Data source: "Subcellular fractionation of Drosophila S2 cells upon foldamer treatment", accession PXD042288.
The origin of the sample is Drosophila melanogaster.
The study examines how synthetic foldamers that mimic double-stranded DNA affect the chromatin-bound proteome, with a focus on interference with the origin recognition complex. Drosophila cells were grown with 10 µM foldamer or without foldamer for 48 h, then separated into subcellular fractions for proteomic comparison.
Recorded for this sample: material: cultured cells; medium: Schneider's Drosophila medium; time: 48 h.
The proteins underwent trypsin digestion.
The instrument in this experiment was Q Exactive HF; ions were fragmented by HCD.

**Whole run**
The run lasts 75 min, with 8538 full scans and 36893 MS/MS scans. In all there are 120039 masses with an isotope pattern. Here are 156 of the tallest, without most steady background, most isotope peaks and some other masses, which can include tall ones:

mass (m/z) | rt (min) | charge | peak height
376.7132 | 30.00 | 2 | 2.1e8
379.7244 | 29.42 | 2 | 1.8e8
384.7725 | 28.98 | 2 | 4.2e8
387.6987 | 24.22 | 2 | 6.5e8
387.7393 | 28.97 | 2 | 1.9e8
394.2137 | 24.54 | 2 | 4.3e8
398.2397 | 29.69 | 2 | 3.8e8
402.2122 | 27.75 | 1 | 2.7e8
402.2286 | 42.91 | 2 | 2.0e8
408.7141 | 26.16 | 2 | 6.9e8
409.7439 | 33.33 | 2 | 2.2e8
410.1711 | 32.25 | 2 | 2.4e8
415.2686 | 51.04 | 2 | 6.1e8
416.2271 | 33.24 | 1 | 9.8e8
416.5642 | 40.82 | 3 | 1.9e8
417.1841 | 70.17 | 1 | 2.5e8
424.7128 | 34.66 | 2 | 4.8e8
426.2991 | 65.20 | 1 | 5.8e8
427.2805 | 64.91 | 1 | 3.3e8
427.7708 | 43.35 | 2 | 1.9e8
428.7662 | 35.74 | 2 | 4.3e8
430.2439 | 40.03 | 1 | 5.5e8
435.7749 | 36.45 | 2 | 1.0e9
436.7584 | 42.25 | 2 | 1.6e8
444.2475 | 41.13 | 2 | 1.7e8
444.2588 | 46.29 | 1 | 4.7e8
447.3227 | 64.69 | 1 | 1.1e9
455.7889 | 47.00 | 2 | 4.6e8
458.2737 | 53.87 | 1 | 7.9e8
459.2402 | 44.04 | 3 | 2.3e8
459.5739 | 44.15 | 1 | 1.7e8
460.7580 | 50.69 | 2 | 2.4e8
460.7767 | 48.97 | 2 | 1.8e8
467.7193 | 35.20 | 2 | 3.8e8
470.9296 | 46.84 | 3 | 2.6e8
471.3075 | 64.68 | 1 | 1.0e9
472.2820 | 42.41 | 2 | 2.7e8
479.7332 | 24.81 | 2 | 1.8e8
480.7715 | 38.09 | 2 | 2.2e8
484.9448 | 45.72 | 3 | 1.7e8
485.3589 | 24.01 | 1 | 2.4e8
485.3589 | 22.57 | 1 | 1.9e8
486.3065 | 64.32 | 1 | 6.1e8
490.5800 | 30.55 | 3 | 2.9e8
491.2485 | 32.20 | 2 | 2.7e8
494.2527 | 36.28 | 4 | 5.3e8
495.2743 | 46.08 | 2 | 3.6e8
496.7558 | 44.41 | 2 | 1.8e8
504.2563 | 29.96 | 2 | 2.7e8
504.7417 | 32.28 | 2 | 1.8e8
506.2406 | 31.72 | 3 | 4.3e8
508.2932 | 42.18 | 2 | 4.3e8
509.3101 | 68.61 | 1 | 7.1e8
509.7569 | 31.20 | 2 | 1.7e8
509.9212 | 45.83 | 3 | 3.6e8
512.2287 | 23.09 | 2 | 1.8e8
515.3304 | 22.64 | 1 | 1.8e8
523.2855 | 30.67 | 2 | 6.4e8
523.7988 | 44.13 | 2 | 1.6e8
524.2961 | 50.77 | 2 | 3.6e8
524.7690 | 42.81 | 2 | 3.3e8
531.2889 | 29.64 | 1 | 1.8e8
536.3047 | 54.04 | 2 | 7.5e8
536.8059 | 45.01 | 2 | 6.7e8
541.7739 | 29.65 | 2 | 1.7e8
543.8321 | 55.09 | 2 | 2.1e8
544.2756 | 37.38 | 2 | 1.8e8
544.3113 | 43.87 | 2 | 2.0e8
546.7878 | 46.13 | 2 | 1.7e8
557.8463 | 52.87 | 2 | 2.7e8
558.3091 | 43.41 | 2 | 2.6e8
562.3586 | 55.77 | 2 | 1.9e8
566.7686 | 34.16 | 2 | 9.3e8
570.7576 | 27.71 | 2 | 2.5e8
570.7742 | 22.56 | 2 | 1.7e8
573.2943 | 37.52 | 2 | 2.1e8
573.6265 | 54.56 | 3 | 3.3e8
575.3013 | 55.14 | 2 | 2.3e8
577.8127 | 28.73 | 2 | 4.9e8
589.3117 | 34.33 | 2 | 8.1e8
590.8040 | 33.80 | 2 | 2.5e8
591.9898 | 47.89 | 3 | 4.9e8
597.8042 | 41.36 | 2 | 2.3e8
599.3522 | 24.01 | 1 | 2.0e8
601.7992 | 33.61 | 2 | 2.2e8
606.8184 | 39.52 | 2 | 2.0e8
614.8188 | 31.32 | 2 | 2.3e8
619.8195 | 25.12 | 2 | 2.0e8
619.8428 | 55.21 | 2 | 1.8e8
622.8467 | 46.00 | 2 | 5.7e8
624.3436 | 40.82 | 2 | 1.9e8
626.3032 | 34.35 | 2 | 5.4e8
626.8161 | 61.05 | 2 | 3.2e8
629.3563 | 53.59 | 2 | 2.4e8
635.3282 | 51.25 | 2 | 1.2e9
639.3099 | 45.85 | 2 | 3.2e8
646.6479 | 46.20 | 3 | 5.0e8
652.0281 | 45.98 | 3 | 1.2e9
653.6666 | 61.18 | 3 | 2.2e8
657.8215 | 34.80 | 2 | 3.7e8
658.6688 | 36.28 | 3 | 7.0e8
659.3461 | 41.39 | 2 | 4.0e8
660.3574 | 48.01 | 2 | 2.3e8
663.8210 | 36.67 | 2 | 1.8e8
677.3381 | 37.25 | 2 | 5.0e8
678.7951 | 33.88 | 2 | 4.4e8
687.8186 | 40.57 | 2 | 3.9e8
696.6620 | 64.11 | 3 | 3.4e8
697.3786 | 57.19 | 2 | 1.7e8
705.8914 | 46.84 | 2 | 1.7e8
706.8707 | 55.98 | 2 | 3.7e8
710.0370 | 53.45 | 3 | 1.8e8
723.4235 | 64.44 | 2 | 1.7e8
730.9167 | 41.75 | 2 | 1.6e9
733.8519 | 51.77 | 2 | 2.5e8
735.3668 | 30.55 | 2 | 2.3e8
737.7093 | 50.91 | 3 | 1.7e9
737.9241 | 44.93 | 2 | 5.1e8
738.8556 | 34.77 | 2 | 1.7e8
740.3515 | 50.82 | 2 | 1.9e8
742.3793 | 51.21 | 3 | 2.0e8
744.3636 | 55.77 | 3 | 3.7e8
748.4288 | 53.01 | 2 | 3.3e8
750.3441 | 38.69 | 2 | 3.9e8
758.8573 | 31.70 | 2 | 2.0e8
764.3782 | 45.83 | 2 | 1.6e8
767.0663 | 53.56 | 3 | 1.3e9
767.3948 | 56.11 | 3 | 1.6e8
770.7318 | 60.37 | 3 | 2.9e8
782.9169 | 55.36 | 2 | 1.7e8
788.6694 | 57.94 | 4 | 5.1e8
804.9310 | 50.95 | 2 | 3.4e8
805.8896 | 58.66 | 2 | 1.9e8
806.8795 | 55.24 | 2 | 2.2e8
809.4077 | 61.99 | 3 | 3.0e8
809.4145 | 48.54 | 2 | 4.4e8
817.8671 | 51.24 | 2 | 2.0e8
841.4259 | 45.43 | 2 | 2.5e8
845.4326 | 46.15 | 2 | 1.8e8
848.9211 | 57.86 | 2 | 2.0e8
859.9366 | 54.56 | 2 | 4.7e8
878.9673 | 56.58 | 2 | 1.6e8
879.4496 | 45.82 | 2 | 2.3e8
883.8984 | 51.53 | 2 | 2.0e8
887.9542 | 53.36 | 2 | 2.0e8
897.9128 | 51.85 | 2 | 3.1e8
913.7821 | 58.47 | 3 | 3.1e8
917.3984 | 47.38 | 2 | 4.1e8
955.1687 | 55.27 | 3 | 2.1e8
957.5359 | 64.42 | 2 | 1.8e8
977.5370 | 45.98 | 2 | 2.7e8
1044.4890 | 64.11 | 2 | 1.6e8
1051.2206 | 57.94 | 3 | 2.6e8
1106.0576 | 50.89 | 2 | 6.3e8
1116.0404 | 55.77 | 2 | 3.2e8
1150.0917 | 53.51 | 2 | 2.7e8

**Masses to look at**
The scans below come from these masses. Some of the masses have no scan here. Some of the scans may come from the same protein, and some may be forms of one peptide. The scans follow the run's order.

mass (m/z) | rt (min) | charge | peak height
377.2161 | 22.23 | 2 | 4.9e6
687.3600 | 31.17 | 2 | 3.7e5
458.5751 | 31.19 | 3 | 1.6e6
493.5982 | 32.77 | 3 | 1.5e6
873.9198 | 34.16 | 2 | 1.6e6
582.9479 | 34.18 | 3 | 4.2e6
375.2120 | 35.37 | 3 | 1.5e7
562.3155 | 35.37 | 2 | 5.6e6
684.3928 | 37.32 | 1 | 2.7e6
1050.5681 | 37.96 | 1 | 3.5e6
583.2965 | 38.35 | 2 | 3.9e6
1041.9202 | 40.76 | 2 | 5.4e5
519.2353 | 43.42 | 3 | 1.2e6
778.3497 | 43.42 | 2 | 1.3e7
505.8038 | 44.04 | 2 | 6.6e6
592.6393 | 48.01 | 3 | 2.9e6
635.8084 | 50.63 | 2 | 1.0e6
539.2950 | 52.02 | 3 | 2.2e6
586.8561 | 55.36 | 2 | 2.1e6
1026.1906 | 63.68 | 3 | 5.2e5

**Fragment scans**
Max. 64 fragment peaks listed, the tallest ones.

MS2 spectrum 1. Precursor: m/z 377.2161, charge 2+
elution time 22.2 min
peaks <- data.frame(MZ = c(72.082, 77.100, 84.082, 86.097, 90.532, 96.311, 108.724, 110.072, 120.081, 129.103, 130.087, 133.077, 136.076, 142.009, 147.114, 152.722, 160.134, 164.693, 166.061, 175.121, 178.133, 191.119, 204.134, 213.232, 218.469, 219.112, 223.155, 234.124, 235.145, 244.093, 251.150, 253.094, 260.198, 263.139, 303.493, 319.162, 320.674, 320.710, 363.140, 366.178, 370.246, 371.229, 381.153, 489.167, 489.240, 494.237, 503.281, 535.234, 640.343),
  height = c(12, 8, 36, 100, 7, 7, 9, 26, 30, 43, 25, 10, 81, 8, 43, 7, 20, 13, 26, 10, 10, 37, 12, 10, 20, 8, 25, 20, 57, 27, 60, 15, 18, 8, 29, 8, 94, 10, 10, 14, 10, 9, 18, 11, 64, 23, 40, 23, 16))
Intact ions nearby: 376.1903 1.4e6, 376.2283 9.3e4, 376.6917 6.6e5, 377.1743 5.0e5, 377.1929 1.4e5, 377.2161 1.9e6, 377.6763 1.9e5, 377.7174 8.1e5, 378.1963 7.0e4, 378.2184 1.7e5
Identified fragments: -
Proposed sequence: none found

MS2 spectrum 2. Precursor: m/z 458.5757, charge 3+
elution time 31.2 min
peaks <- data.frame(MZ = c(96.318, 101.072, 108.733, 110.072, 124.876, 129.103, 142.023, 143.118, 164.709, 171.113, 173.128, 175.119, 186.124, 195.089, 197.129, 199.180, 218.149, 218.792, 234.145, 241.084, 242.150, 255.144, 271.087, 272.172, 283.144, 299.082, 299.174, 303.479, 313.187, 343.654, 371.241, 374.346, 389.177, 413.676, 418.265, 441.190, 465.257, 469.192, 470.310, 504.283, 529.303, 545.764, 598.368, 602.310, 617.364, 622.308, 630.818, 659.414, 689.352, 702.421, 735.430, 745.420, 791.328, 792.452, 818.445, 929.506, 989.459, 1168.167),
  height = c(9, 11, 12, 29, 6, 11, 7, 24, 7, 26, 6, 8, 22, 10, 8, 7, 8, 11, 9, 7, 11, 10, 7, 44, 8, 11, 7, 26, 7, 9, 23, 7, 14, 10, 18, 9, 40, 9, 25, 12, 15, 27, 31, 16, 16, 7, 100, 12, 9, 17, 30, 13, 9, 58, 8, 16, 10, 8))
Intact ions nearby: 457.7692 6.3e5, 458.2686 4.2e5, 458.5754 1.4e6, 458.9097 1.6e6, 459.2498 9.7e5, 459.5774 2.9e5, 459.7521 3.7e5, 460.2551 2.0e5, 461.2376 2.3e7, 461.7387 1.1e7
Identified fragments: imm Q 101.072, imm H 110.072, a(2)+ 143.118, b(2)+ 171.113, y(1)+ 175.119, y(3)++ 186.124, internal HG 195.089, internal VP 197.129, y(2)-NH3+ 255.144, internal C[+58.0055]H-CO 271.087, y(2)+ 272.172, internal C[+58.0055]H 299.082, y(3)+ 371.241, y(8)++ 465.257, y(4)+ 470.310, y(9)++ 545.764, y(5)+ 598.368, y(10)++ 602.310, y(11)-NH3++ 622.308, y(11)++ 630.818, y(6)+ 735.430, y(7)+ 792.452, y(8)+ 929.506
Proposed sequence: IGLC[+58.0055]HGHQVVPR, good, 90%
Source protein: Vacuolar protein sorting-associated protein 29 (Vps29, Q9VPX5)

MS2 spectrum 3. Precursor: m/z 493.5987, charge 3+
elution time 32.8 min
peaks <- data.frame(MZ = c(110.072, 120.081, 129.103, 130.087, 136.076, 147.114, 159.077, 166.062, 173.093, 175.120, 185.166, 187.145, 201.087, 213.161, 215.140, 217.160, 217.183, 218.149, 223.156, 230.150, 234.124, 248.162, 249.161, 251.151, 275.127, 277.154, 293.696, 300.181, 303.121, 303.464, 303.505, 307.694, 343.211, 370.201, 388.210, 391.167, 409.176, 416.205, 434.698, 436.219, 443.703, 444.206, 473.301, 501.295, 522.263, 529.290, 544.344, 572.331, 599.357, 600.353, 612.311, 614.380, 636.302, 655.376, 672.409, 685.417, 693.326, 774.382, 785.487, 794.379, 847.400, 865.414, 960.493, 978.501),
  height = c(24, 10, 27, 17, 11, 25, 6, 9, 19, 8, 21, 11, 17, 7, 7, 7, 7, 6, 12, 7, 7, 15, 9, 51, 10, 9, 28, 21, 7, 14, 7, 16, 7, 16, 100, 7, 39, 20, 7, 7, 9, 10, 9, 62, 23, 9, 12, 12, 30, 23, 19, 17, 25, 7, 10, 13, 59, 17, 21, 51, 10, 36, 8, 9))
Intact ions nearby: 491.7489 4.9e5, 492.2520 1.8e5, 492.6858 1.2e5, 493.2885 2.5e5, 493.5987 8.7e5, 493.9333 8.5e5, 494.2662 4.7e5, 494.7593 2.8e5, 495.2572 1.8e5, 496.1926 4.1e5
Identified fragments: imm H 110.072, y(1)-H2O+ 129.103, y(1)-NH3+ 130.087, y(1)+ 147.114, internal TG 159.077, internal AT 173.093, a(2)+ 223.156, y(2)-H2O+ 230.150, y(2)+ 248.162, b(2)+ 251.151, internal HH 275.127, b(5)++ 307.694, b(6)++ 343.211, b(3)-H2O+ 370.201, b(3)+ 388.210, y(3)-H2O+ 391.167, y(3)+ 409.176, a(4)+ 473.301, b(4)+ 501.295, y(4)+ 522.263, b(5)+ 614.380, y(5)+ 636.302, b(6)+ 685.417, y(6)+ 693.326, y(7)+ 794.379, y(8)-H2O+ 847.400, y(8)+ 865.414, y(9)-H2O+ 960.493, y(9)+ 978.501
Proposed sequence: IHHILATGNIC[+58.0055]TK, good, 90%
Source protein: Vacuolar protein sorting-associated protein 29 (Vps29, Q9VPX5)

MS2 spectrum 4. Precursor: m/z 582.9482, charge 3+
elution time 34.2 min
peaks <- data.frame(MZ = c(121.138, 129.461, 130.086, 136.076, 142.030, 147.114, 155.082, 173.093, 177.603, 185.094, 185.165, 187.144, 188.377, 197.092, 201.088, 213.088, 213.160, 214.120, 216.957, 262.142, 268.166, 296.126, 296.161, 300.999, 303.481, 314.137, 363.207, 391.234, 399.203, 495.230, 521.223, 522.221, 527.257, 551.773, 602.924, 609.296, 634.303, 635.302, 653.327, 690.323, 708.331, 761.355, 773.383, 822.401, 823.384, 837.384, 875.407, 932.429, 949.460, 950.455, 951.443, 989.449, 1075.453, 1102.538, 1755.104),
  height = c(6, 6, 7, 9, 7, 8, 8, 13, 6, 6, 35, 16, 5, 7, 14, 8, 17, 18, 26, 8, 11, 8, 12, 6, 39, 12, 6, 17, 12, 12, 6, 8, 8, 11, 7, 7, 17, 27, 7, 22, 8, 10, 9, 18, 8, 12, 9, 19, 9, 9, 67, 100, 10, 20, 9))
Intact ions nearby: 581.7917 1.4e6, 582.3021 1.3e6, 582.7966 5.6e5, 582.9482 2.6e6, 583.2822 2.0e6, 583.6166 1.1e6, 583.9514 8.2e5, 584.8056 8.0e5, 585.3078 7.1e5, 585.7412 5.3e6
Identified fragments: y(1)-NH3+ 130.086, imm Y 136.076, y(1)+ 147.114, a(2)+ 173.093, b(2)+ 201.088, y(2)+ 262.142, b(3)-H2O+ 296.161, y(3)+ 399.203, y(9)++ 495.230, y(4)+ 527.257, y(10)++ 551.773, y(5)+ 690.323, y(13)-H2O++ 708.331, y(7)+ 875.407, y(8)+ 932.429, y(9)+ 989.449, y(10)+ 1102.538
Proposed sequence: EAIETTIGGNAYQHDK, firm, 99%
Source protein: Dynein light chain Tctex-type (Dlc90F, Q94524)

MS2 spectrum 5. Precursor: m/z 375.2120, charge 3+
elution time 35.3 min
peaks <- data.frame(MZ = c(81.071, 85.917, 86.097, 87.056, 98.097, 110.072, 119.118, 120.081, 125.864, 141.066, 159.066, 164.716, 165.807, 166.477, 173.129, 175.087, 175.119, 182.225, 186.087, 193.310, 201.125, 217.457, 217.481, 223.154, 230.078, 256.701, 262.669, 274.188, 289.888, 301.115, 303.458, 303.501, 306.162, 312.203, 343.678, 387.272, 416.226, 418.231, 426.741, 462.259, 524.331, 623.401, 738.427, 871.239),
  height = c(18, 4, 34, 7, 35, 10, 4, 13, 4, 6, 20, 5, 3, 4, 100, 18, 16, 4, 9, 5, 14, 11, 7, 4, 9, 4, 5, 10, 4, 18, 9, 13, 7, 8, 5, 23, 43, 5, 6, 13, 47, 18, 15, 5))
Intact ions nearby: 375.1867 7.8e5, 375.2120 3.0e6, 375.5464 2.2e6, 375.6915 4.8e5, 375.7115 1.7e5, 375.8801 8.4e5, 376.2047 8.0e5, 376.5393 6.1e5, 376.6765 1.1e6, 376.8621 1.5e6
Identified fragments: imm L/I 86.097, imm N 87.056, imm H 110.072, a(2)+ 173.129, y(1)+ 175.119, internal AN 186.087, b(2)+ 201.125, internal ND 230.078, y(4)++ 262.669, y(2)+ 274.188, internal AND 301.115, y(5)++ 312.203, y(3)+ 387.272, y(7)++ 426.741, y(8)++ 462.259, y(4)+ 524.331, y(5)+ 623.401, y(6)+ 738.427
Proposed sequence: SLANDVHIVR, firm, 99%
Source protein: Vacuolar protein sorting-associated protein 29 (Vps29, Q9VPX5)

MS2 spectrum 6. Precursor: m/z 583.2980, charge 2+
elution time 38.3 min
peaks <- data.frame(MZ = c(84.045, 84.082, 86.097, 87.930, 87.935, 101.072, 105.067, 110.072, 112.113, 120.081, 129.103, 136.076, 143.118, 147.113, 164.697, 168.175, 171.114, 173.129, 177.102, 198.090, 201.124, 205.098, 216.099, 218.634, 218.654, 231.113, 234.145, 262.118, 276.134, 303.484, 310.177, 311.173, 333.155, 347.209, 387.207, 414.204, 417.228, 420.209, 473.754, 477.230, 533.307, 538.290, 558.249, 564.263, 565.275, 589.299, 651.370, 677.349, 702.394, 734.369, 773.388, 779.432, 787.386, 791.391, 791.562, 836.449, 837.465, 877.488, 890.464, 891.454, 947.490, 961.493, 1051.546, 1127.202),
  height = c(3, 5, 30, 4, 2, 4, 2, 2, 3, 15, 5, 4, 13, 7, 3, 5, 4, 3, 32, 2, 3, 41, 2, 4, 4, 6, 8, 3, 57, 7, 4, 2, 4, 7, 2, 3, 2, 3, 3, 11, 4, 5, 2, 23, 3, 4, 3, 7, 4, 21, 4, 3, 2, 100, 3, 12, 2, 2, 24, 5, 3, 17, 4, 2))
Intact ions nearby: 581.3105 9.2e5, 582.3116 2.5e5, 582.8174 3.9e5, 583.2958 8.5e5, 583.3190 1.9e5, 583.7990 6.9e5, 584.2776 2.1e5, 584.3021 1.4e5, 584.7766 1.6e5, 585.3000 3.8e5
Identified fragments: imm E-H2O 84.045, imm K-NH3 84.082, imm L/I 86.097, imm F 120.081, y(1)-H2O+ 129.103, internal AV-CO 143.118, y(1)+ 147.113, internal AV 171.114, internal LS-CO 173.129, a(2)+ 177.102, internal LS 201.124, b(2)+ 205.098, y(2)+ 234.145, b(3)+ 276.134, y(4)+ 420.209, y(5)+ 477.230, y(6)+ 564.263, y(7)+ 677.349, y(8)+ 734.369, y(9)-H2O+ 773.388, y(9)+ 791.391, y(10)+ 890.464, y(11)+ 961.493
Proposed sequence: GFAVGGLSGGESK, firm, 99%
Source protein: Queuine tRNA-ribosyltransferase catalytic subunit (Tgt, Q9VPY8)

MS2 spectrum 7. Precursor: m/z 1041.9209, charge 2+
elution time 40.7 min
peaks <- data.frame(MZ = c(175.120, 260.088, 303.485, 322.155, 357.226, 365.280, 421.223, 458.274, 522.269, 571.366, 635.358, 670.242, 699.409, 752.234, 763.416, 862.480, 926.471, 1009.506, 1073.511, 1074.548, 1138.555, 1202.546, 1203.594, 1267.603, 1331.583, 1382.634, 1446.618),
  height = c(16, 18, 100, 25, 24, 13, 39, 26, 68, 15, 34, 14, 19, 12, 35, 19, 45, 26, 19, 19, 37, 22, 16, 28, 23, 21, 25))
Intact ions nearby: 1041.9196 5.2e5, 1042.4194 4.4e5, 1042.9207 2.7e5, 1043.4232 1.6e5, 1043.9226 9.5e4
Identified fragments: -
Proposed sequence: no reliable match

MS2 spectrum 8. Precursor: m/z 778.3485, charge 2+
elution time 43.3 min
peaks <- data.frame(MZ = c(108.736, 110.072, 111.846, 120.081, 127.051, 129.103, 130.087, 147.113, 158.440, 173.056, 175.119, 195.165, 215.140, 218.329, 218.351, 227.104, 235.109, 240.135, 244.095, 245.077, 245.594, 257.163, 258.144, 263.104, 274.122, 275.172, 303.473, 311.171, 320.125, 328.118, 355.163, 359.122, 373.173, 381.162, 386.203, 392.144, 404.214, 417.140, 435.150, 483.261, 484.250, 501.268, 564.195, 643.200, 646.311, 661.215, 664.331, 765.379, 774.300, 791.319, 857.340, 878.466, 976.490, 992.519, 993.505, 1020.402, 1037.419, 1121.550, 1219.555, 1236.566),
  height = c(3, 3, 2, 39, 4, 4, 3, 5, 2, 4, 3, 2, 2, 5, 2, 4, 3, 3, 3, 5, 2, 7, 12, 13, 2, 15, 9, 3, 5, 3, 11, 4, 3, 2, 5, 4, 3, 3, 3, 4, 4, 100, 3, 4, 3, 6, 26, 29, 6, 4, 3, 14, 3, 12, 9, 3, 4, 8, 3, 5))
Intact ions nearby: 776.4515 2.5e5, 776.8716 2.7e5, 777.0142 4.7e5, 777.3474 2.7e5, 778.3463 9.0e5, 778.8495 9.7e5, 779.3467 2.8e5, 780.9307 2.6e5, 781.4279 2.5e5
Identified fragments: imm F 120.081, y(1)-H2O+ 129.103, y(1)-NH3+ 130.087, y(1)+ 147.113, b(2)+ 173.056, internal LT 215.140, internal PE 227.104, internal DF-CO 235.109, internal EN 244.095, internal DE 245.077, y(2)-H2O+ 257.163, y(2)-NH3+ 258.144, internal DF 263.104, y(2)+ 275.172, b(3)+ 320.125, internal PEQ 355.163, internal DEN 359.122, y(3)-H2O+ 386.203, internal FDE 392.144, y(3)+ 404.214, b(4)-H2O+ 417.140, b(4)+ 435.150, y(4)-H2O+ 483.261, y(4)+ 501.268, b(5)+ 564.195, b(6)-NH3+ 661.215, y(5)+ 664.331, y(6)+ 765.379, b(7)-NH3+ 774.300, b(7)+ 791.319, y(7)+ 878.466, b(9)-H2O+ 1037.419, y(9)+ 1121.550, y(10)-NH3+ 1219.555, y(10)+ 1236.566
Proposed sequence: GDFDENLTYPEQK, firm, 99%
Source protein: Vacuolar protein sorting-associated protein 29 (Vps29, Q9VPX5)

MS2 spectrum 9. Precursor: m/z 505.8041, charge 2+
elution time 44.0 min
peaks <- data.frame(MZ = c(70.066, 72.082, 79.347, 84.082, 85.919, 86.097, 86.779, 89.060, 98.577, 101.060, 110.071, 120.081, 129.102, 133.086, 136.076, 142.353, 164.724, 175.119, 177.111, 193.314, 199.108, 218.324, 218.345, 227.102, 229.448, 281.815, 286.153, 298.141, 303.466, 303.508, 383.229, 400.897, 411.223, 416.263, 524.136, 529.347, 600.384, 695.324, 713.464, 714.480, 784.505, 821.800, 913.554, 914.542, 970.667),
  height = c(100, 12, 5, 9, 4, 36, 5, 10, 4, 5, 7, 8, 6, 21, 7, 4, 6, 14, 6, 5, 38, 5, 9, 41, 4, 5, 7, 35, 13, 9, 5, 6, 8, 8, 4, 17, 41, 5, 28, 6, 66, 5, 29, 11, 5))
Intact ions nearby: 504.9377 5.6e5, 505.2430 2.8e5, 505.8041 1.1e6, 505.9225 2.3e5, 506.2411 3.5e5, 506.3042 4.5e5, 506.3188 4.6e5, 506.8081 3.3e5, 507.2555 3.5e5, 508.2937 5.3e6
Identified fragments: imm P 70.066, imm L/I 86.097, y(1)+ 175.119, a(2)+ 199.108, b(2)+ 227.102, y(2)-NH3+ 286.153, b(3)+ 298.141, a(4)+ 383.229, b(4)+ 411.223, y(3)+ 416.263, y(4)+ 529.347, y(5)+ 600.384, y(6)+ 713.464, y(7)+ 784.505, y(8)+ 913.554
Proposed sequence: PEALALIQR, firm, 99%
Source protein: Vacuolar protein sorting-associated protein 29 (Vps29, Q9VPX5)

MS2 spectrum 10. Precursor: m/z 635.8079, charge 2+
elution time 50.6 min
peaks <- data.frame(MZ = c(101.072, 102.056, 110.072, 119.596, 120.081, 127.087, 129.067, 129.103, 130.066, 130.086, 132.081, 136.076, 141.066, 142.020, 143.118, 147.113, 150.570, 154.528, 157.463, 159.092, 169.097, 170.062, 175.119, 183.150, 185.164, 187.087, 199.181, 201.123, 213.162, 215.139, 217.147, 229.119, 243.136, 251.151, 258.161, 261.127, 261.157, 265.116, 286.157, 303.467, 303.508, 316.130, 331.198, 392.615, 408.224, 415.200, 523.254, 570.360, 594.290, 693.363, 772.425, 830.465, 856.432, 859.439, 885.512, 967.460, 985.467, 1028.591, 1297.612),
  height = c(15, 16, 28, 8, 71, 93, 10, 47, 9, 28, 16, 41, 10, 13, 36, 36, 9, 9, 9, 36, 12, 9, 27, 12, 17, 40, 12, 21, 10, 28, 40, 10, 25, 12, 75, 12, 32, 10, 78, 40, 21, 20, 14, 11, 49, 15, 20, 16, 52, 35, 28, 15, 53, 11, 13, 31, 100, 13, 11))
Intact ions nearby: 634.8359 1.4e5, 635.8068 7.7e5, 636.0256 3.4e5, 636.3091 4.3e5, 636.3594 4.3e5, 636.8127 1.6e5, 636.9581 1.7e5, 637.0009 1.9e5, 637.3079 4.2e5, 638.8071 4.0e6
Identified fragments: imm E 102.056, imm F 120.081, y(1)-H2O+ 129.103, y(1)-NH3+ 130.086, imm Y 136.076, y(1)+ 147.113, imm W 159.092, a(2)+ 258.161, y(2)+ 261.157, b(2)+ 286.157, internal WE 316.130, y(3)+ 408.224, b(3)+ 415.200, y(4)+ 523.254, y(5)+ 594.290, y(6)+ 693.363, y(7)+ 856.432, y(8)-H2O+ 967.460, y(8)+ 985.467
Proposed sequence: VWEYVADFNK, firm, 99%
Source protein: AT03632p (Dmel\CG6310, Q8T4C9)

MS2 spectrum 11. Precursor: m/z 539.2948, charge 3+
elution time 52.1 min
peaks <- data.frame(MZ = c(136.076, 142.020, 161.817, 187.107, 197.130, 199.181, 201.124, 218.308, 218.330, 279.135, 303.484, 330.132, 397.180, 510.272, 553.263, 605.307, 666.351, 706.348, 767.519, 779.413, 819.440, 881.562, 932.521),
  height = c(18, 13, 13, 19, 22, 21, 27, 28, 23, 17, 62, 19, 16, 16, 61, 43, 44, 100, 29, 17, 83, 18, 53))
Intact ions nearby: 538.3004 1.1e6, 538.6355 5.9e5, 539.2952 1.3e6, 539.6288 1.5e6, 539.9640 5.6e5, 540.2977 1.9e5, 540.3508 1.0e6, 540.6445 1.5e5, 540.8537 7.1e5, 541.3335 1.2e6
Identified fragments: imm Y 136.076, internal DVD 330.132, internal TGHT 397.180, b(5)-H2O+ 553.263, y(5)+ 605.307, b(6)-H2O+ 666.351, y(6)+ 706.348, y(7)+ 819.440, y(8)+ 932.521
Proposed sequence: QLDVDILITGHTYK, good, 90%
Source protein: Vacuolar protein sorting-associated protein 29 (Vps29, Q9VPX5)

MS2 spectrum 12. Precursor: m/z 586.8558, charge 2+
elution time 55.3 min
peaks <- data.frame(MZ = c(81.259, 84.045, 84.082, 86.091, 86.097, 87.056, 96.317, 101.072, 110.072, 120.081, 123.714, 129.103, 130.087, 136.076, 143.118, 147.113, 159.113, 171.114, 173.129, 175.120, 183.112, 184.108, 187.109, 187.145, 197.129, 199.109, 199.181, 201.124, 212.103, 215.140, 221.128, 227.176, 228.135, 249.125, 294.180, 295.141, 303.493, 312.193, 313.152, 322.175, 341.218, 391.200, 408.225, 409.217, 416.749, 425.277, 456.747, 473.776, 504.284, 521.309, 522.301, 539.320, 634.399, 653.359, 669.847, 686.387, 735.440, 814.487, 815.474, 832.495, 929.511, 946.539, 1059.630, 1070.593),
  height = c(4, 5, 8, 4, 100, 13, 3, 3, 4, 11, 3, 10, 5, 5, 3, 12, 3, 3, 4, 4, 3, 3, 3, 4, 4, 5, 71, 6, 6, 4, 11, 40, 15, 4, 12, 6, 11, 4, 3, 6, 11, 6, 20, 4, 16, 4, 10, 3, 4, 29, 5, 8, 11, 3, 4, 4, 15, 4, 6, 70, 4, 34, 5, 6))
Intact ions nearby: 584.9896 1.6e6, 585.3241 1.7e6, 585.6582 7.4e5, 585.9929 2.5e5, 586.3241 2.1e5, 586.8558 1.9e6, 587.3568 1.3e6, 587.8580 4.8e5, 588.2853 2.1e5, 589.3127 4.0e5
Identified fragments: imm K-NH3 84.082, imm L/I 86.097, imm N 87.056, imm F 120.081, y(1)-H2O+ 129.103, y(1)-NH3+ 130.087, y(1)+ 147.113, internal PT-CO 171.114, internal NP-CO 184.108, internal TI-CO 187.145, internal TI-H2O 197.129, internal PT 199.109, a(2)+ 199.181, internal NP 212.103, internal TI 215.140, b(2)+ 227.176, internal LN 228.135, y(2)+ 294.180, internal NPT-H2O 295.141, internal PTI 312.193, internal NPT 313.152, b(3)+ 341.218, y(3)-NH3+ 391.200, y(3)+ 408.225, y(7)++ 416.749, internal PTIL 425.277, y(8)++ 473.776, y(4)-NH3+ 504.284, y(4)+ 521.309, b(5)-NH3+ 522.301, b(5)+ 539.320, y(5)+ 634.399, internal PTILNF 686.387, y(6)+ 735.440, y(7)-H2O+ 814.487, y(7)-NH3+ 815.474, y(7)+ 832.495, y(8)-NH3+ 929.511, y(8)+ 946.539, y(9)+ 1059.630
Proposed sequence: LLNPTILNFK, firm, 99%
Source protein: AT03632p (Dmel\CG6310, Q8T4C9)

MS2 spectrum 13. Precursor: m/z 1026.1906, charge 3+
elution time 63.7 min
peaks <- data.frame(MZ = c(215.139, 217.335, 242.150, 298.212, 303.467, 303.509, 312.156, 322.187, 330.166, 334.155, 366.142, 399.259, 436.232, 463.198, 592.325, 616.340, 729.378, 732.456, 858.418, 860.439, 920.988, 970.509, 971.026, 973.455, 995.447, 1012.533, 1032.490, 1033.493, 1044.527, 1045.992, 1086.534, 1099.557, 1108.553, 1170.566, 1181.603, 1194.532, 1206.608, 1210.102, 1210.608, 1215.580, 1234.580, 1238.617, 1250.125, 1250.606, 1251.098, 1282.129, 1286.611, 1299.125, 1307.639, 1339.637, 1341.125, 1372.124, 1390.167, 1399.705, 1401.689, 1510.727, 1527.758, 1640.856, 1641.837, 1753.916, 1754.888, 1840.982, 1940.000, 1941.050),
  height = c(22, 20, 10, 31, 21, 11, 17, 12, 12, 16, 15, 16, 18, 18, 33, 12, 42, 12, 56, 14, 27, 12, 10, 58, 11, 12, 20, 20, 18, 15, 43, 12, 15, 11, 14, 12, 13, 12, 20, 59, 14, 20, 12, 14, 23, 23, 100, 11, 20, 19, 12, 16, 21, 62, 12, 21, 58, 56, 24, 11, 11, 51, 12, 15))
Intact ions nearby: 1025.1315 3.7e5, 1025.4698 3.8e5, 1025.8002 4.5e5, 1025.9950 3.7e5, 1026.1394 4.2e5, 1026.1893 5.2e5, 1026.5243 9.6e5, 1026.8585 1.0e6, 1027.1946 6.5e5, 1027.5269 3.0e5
Identified fragments: internal LT 215.139, internal LQ 242.150, b(3)+ 298.212, internal LTD-H2O 312.156, y(2)+ 322.187, internal LTD 330.166, b(4)+ 399.259, y(3)+ 436.232, y(5)+ 592.325, y(6)+ 729.378, y(7)+ 858.418, y(16)++ 920.988, y(17)++ 970.509, y(8)+ 973.455, y(9)+ 1086.534, y(19)-NH3++ 1099.557, y(20)++ 1181.603, y(21)++ 1210.102, y(21)++ isotope 1210.608, y(10)+ 1215.580, b(23)-NH3++ 1234.580, y(22)++ 1238.617, y(23)++ 1282.129, y(11)+ 1286.611, y(24)-CH4SO++ 1307.639, y(24)++ 1339.637, y(25)++ 1390.167, y(12)+ 1399.705, y(13)-NH3+ 1510.727, y(13)+ 1527.758, y(14)+ 1640.856, y(15)+ 1753.916, y(16)+ 1840.982, y(17)+ 1940.000
Proposed sequence: AILTDSGGFQM[Oxidation]VSLLQLAEIDEHGVNFR, firm, 99%
Source protein: Queuine tRNA-ribosyltransferase catalytic subunit (Tgt, Q9VPY8)

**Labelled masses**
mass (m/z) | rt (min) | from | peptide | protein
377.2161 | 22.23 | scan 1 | no label | -
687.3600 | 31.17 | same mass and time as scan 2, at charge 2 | IGLC[+58.0055]HGHQVVPR | Vps29
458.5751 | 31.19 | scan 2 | IGLC[+58.0055]HGHQVVPR | Vps29
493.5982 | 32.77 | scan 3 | IHHILATGNIC[+58.0055]TK | Vps29
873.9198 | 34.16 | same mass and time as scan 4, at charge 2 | EAIETTIGGNAYQHDK | Dlc90F
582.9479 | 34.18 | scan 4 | EAIETTIGGNAYQHDK | Dlc90F
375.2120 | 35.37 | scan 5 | SLANDVHIVR | Vps29
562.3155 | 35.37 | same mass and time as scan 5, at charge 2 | SLANDVHIVR | Vps29
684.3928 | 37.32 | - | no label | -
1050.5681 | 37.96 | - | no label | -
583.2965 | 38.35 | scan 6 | GFAVGGLSGGESK | Tgt
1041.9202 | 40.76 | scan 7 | no label | -
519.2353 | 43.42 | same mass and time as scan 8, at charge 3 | GDFDENLTYPEQK | Vps29
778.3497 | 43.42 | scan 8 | GDFDENLTYPEQK | Vps29
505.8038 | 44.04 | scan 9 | PEALALIQR | Vps29
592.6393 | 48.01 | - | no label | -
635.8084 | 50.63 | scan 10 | VWEYVADFNK | AT03632p (Q8T4C9)
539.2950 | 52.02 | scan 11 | QLDVDILITGHTYK | Vps29
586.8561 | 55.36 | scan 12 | LLNPTILNFK | AT03632p (Q8T4C9)
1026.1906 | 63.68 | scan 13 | AILTDSGGFQM[Oxidation]VSLLQLAEIDEHGVNFR | Tgt

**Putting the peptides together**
- Scans 2, 3, 5, 8, 9 and 11: 6 peptides of Vacuolar protein sorting-associated protein 29 (Vps29, Q9VPX5). These scans cover residues 31-43, 51-73, 82-93 and 96-118 of its 182 residues.
- Scans 6 and 13: 2 peptides of Queuine tRNA-ribosyltransferase catalytic subunit (Tgt, Q9VPY8). These scans cover residues 95-122 and 218-230 of its 427 residues.
- Scans 10 and 12: 2 peptides of AT03632p (Dmel\CG6310, Q8T4C9). These scans cover residues 49-58 and 61-70 of its 193 residues.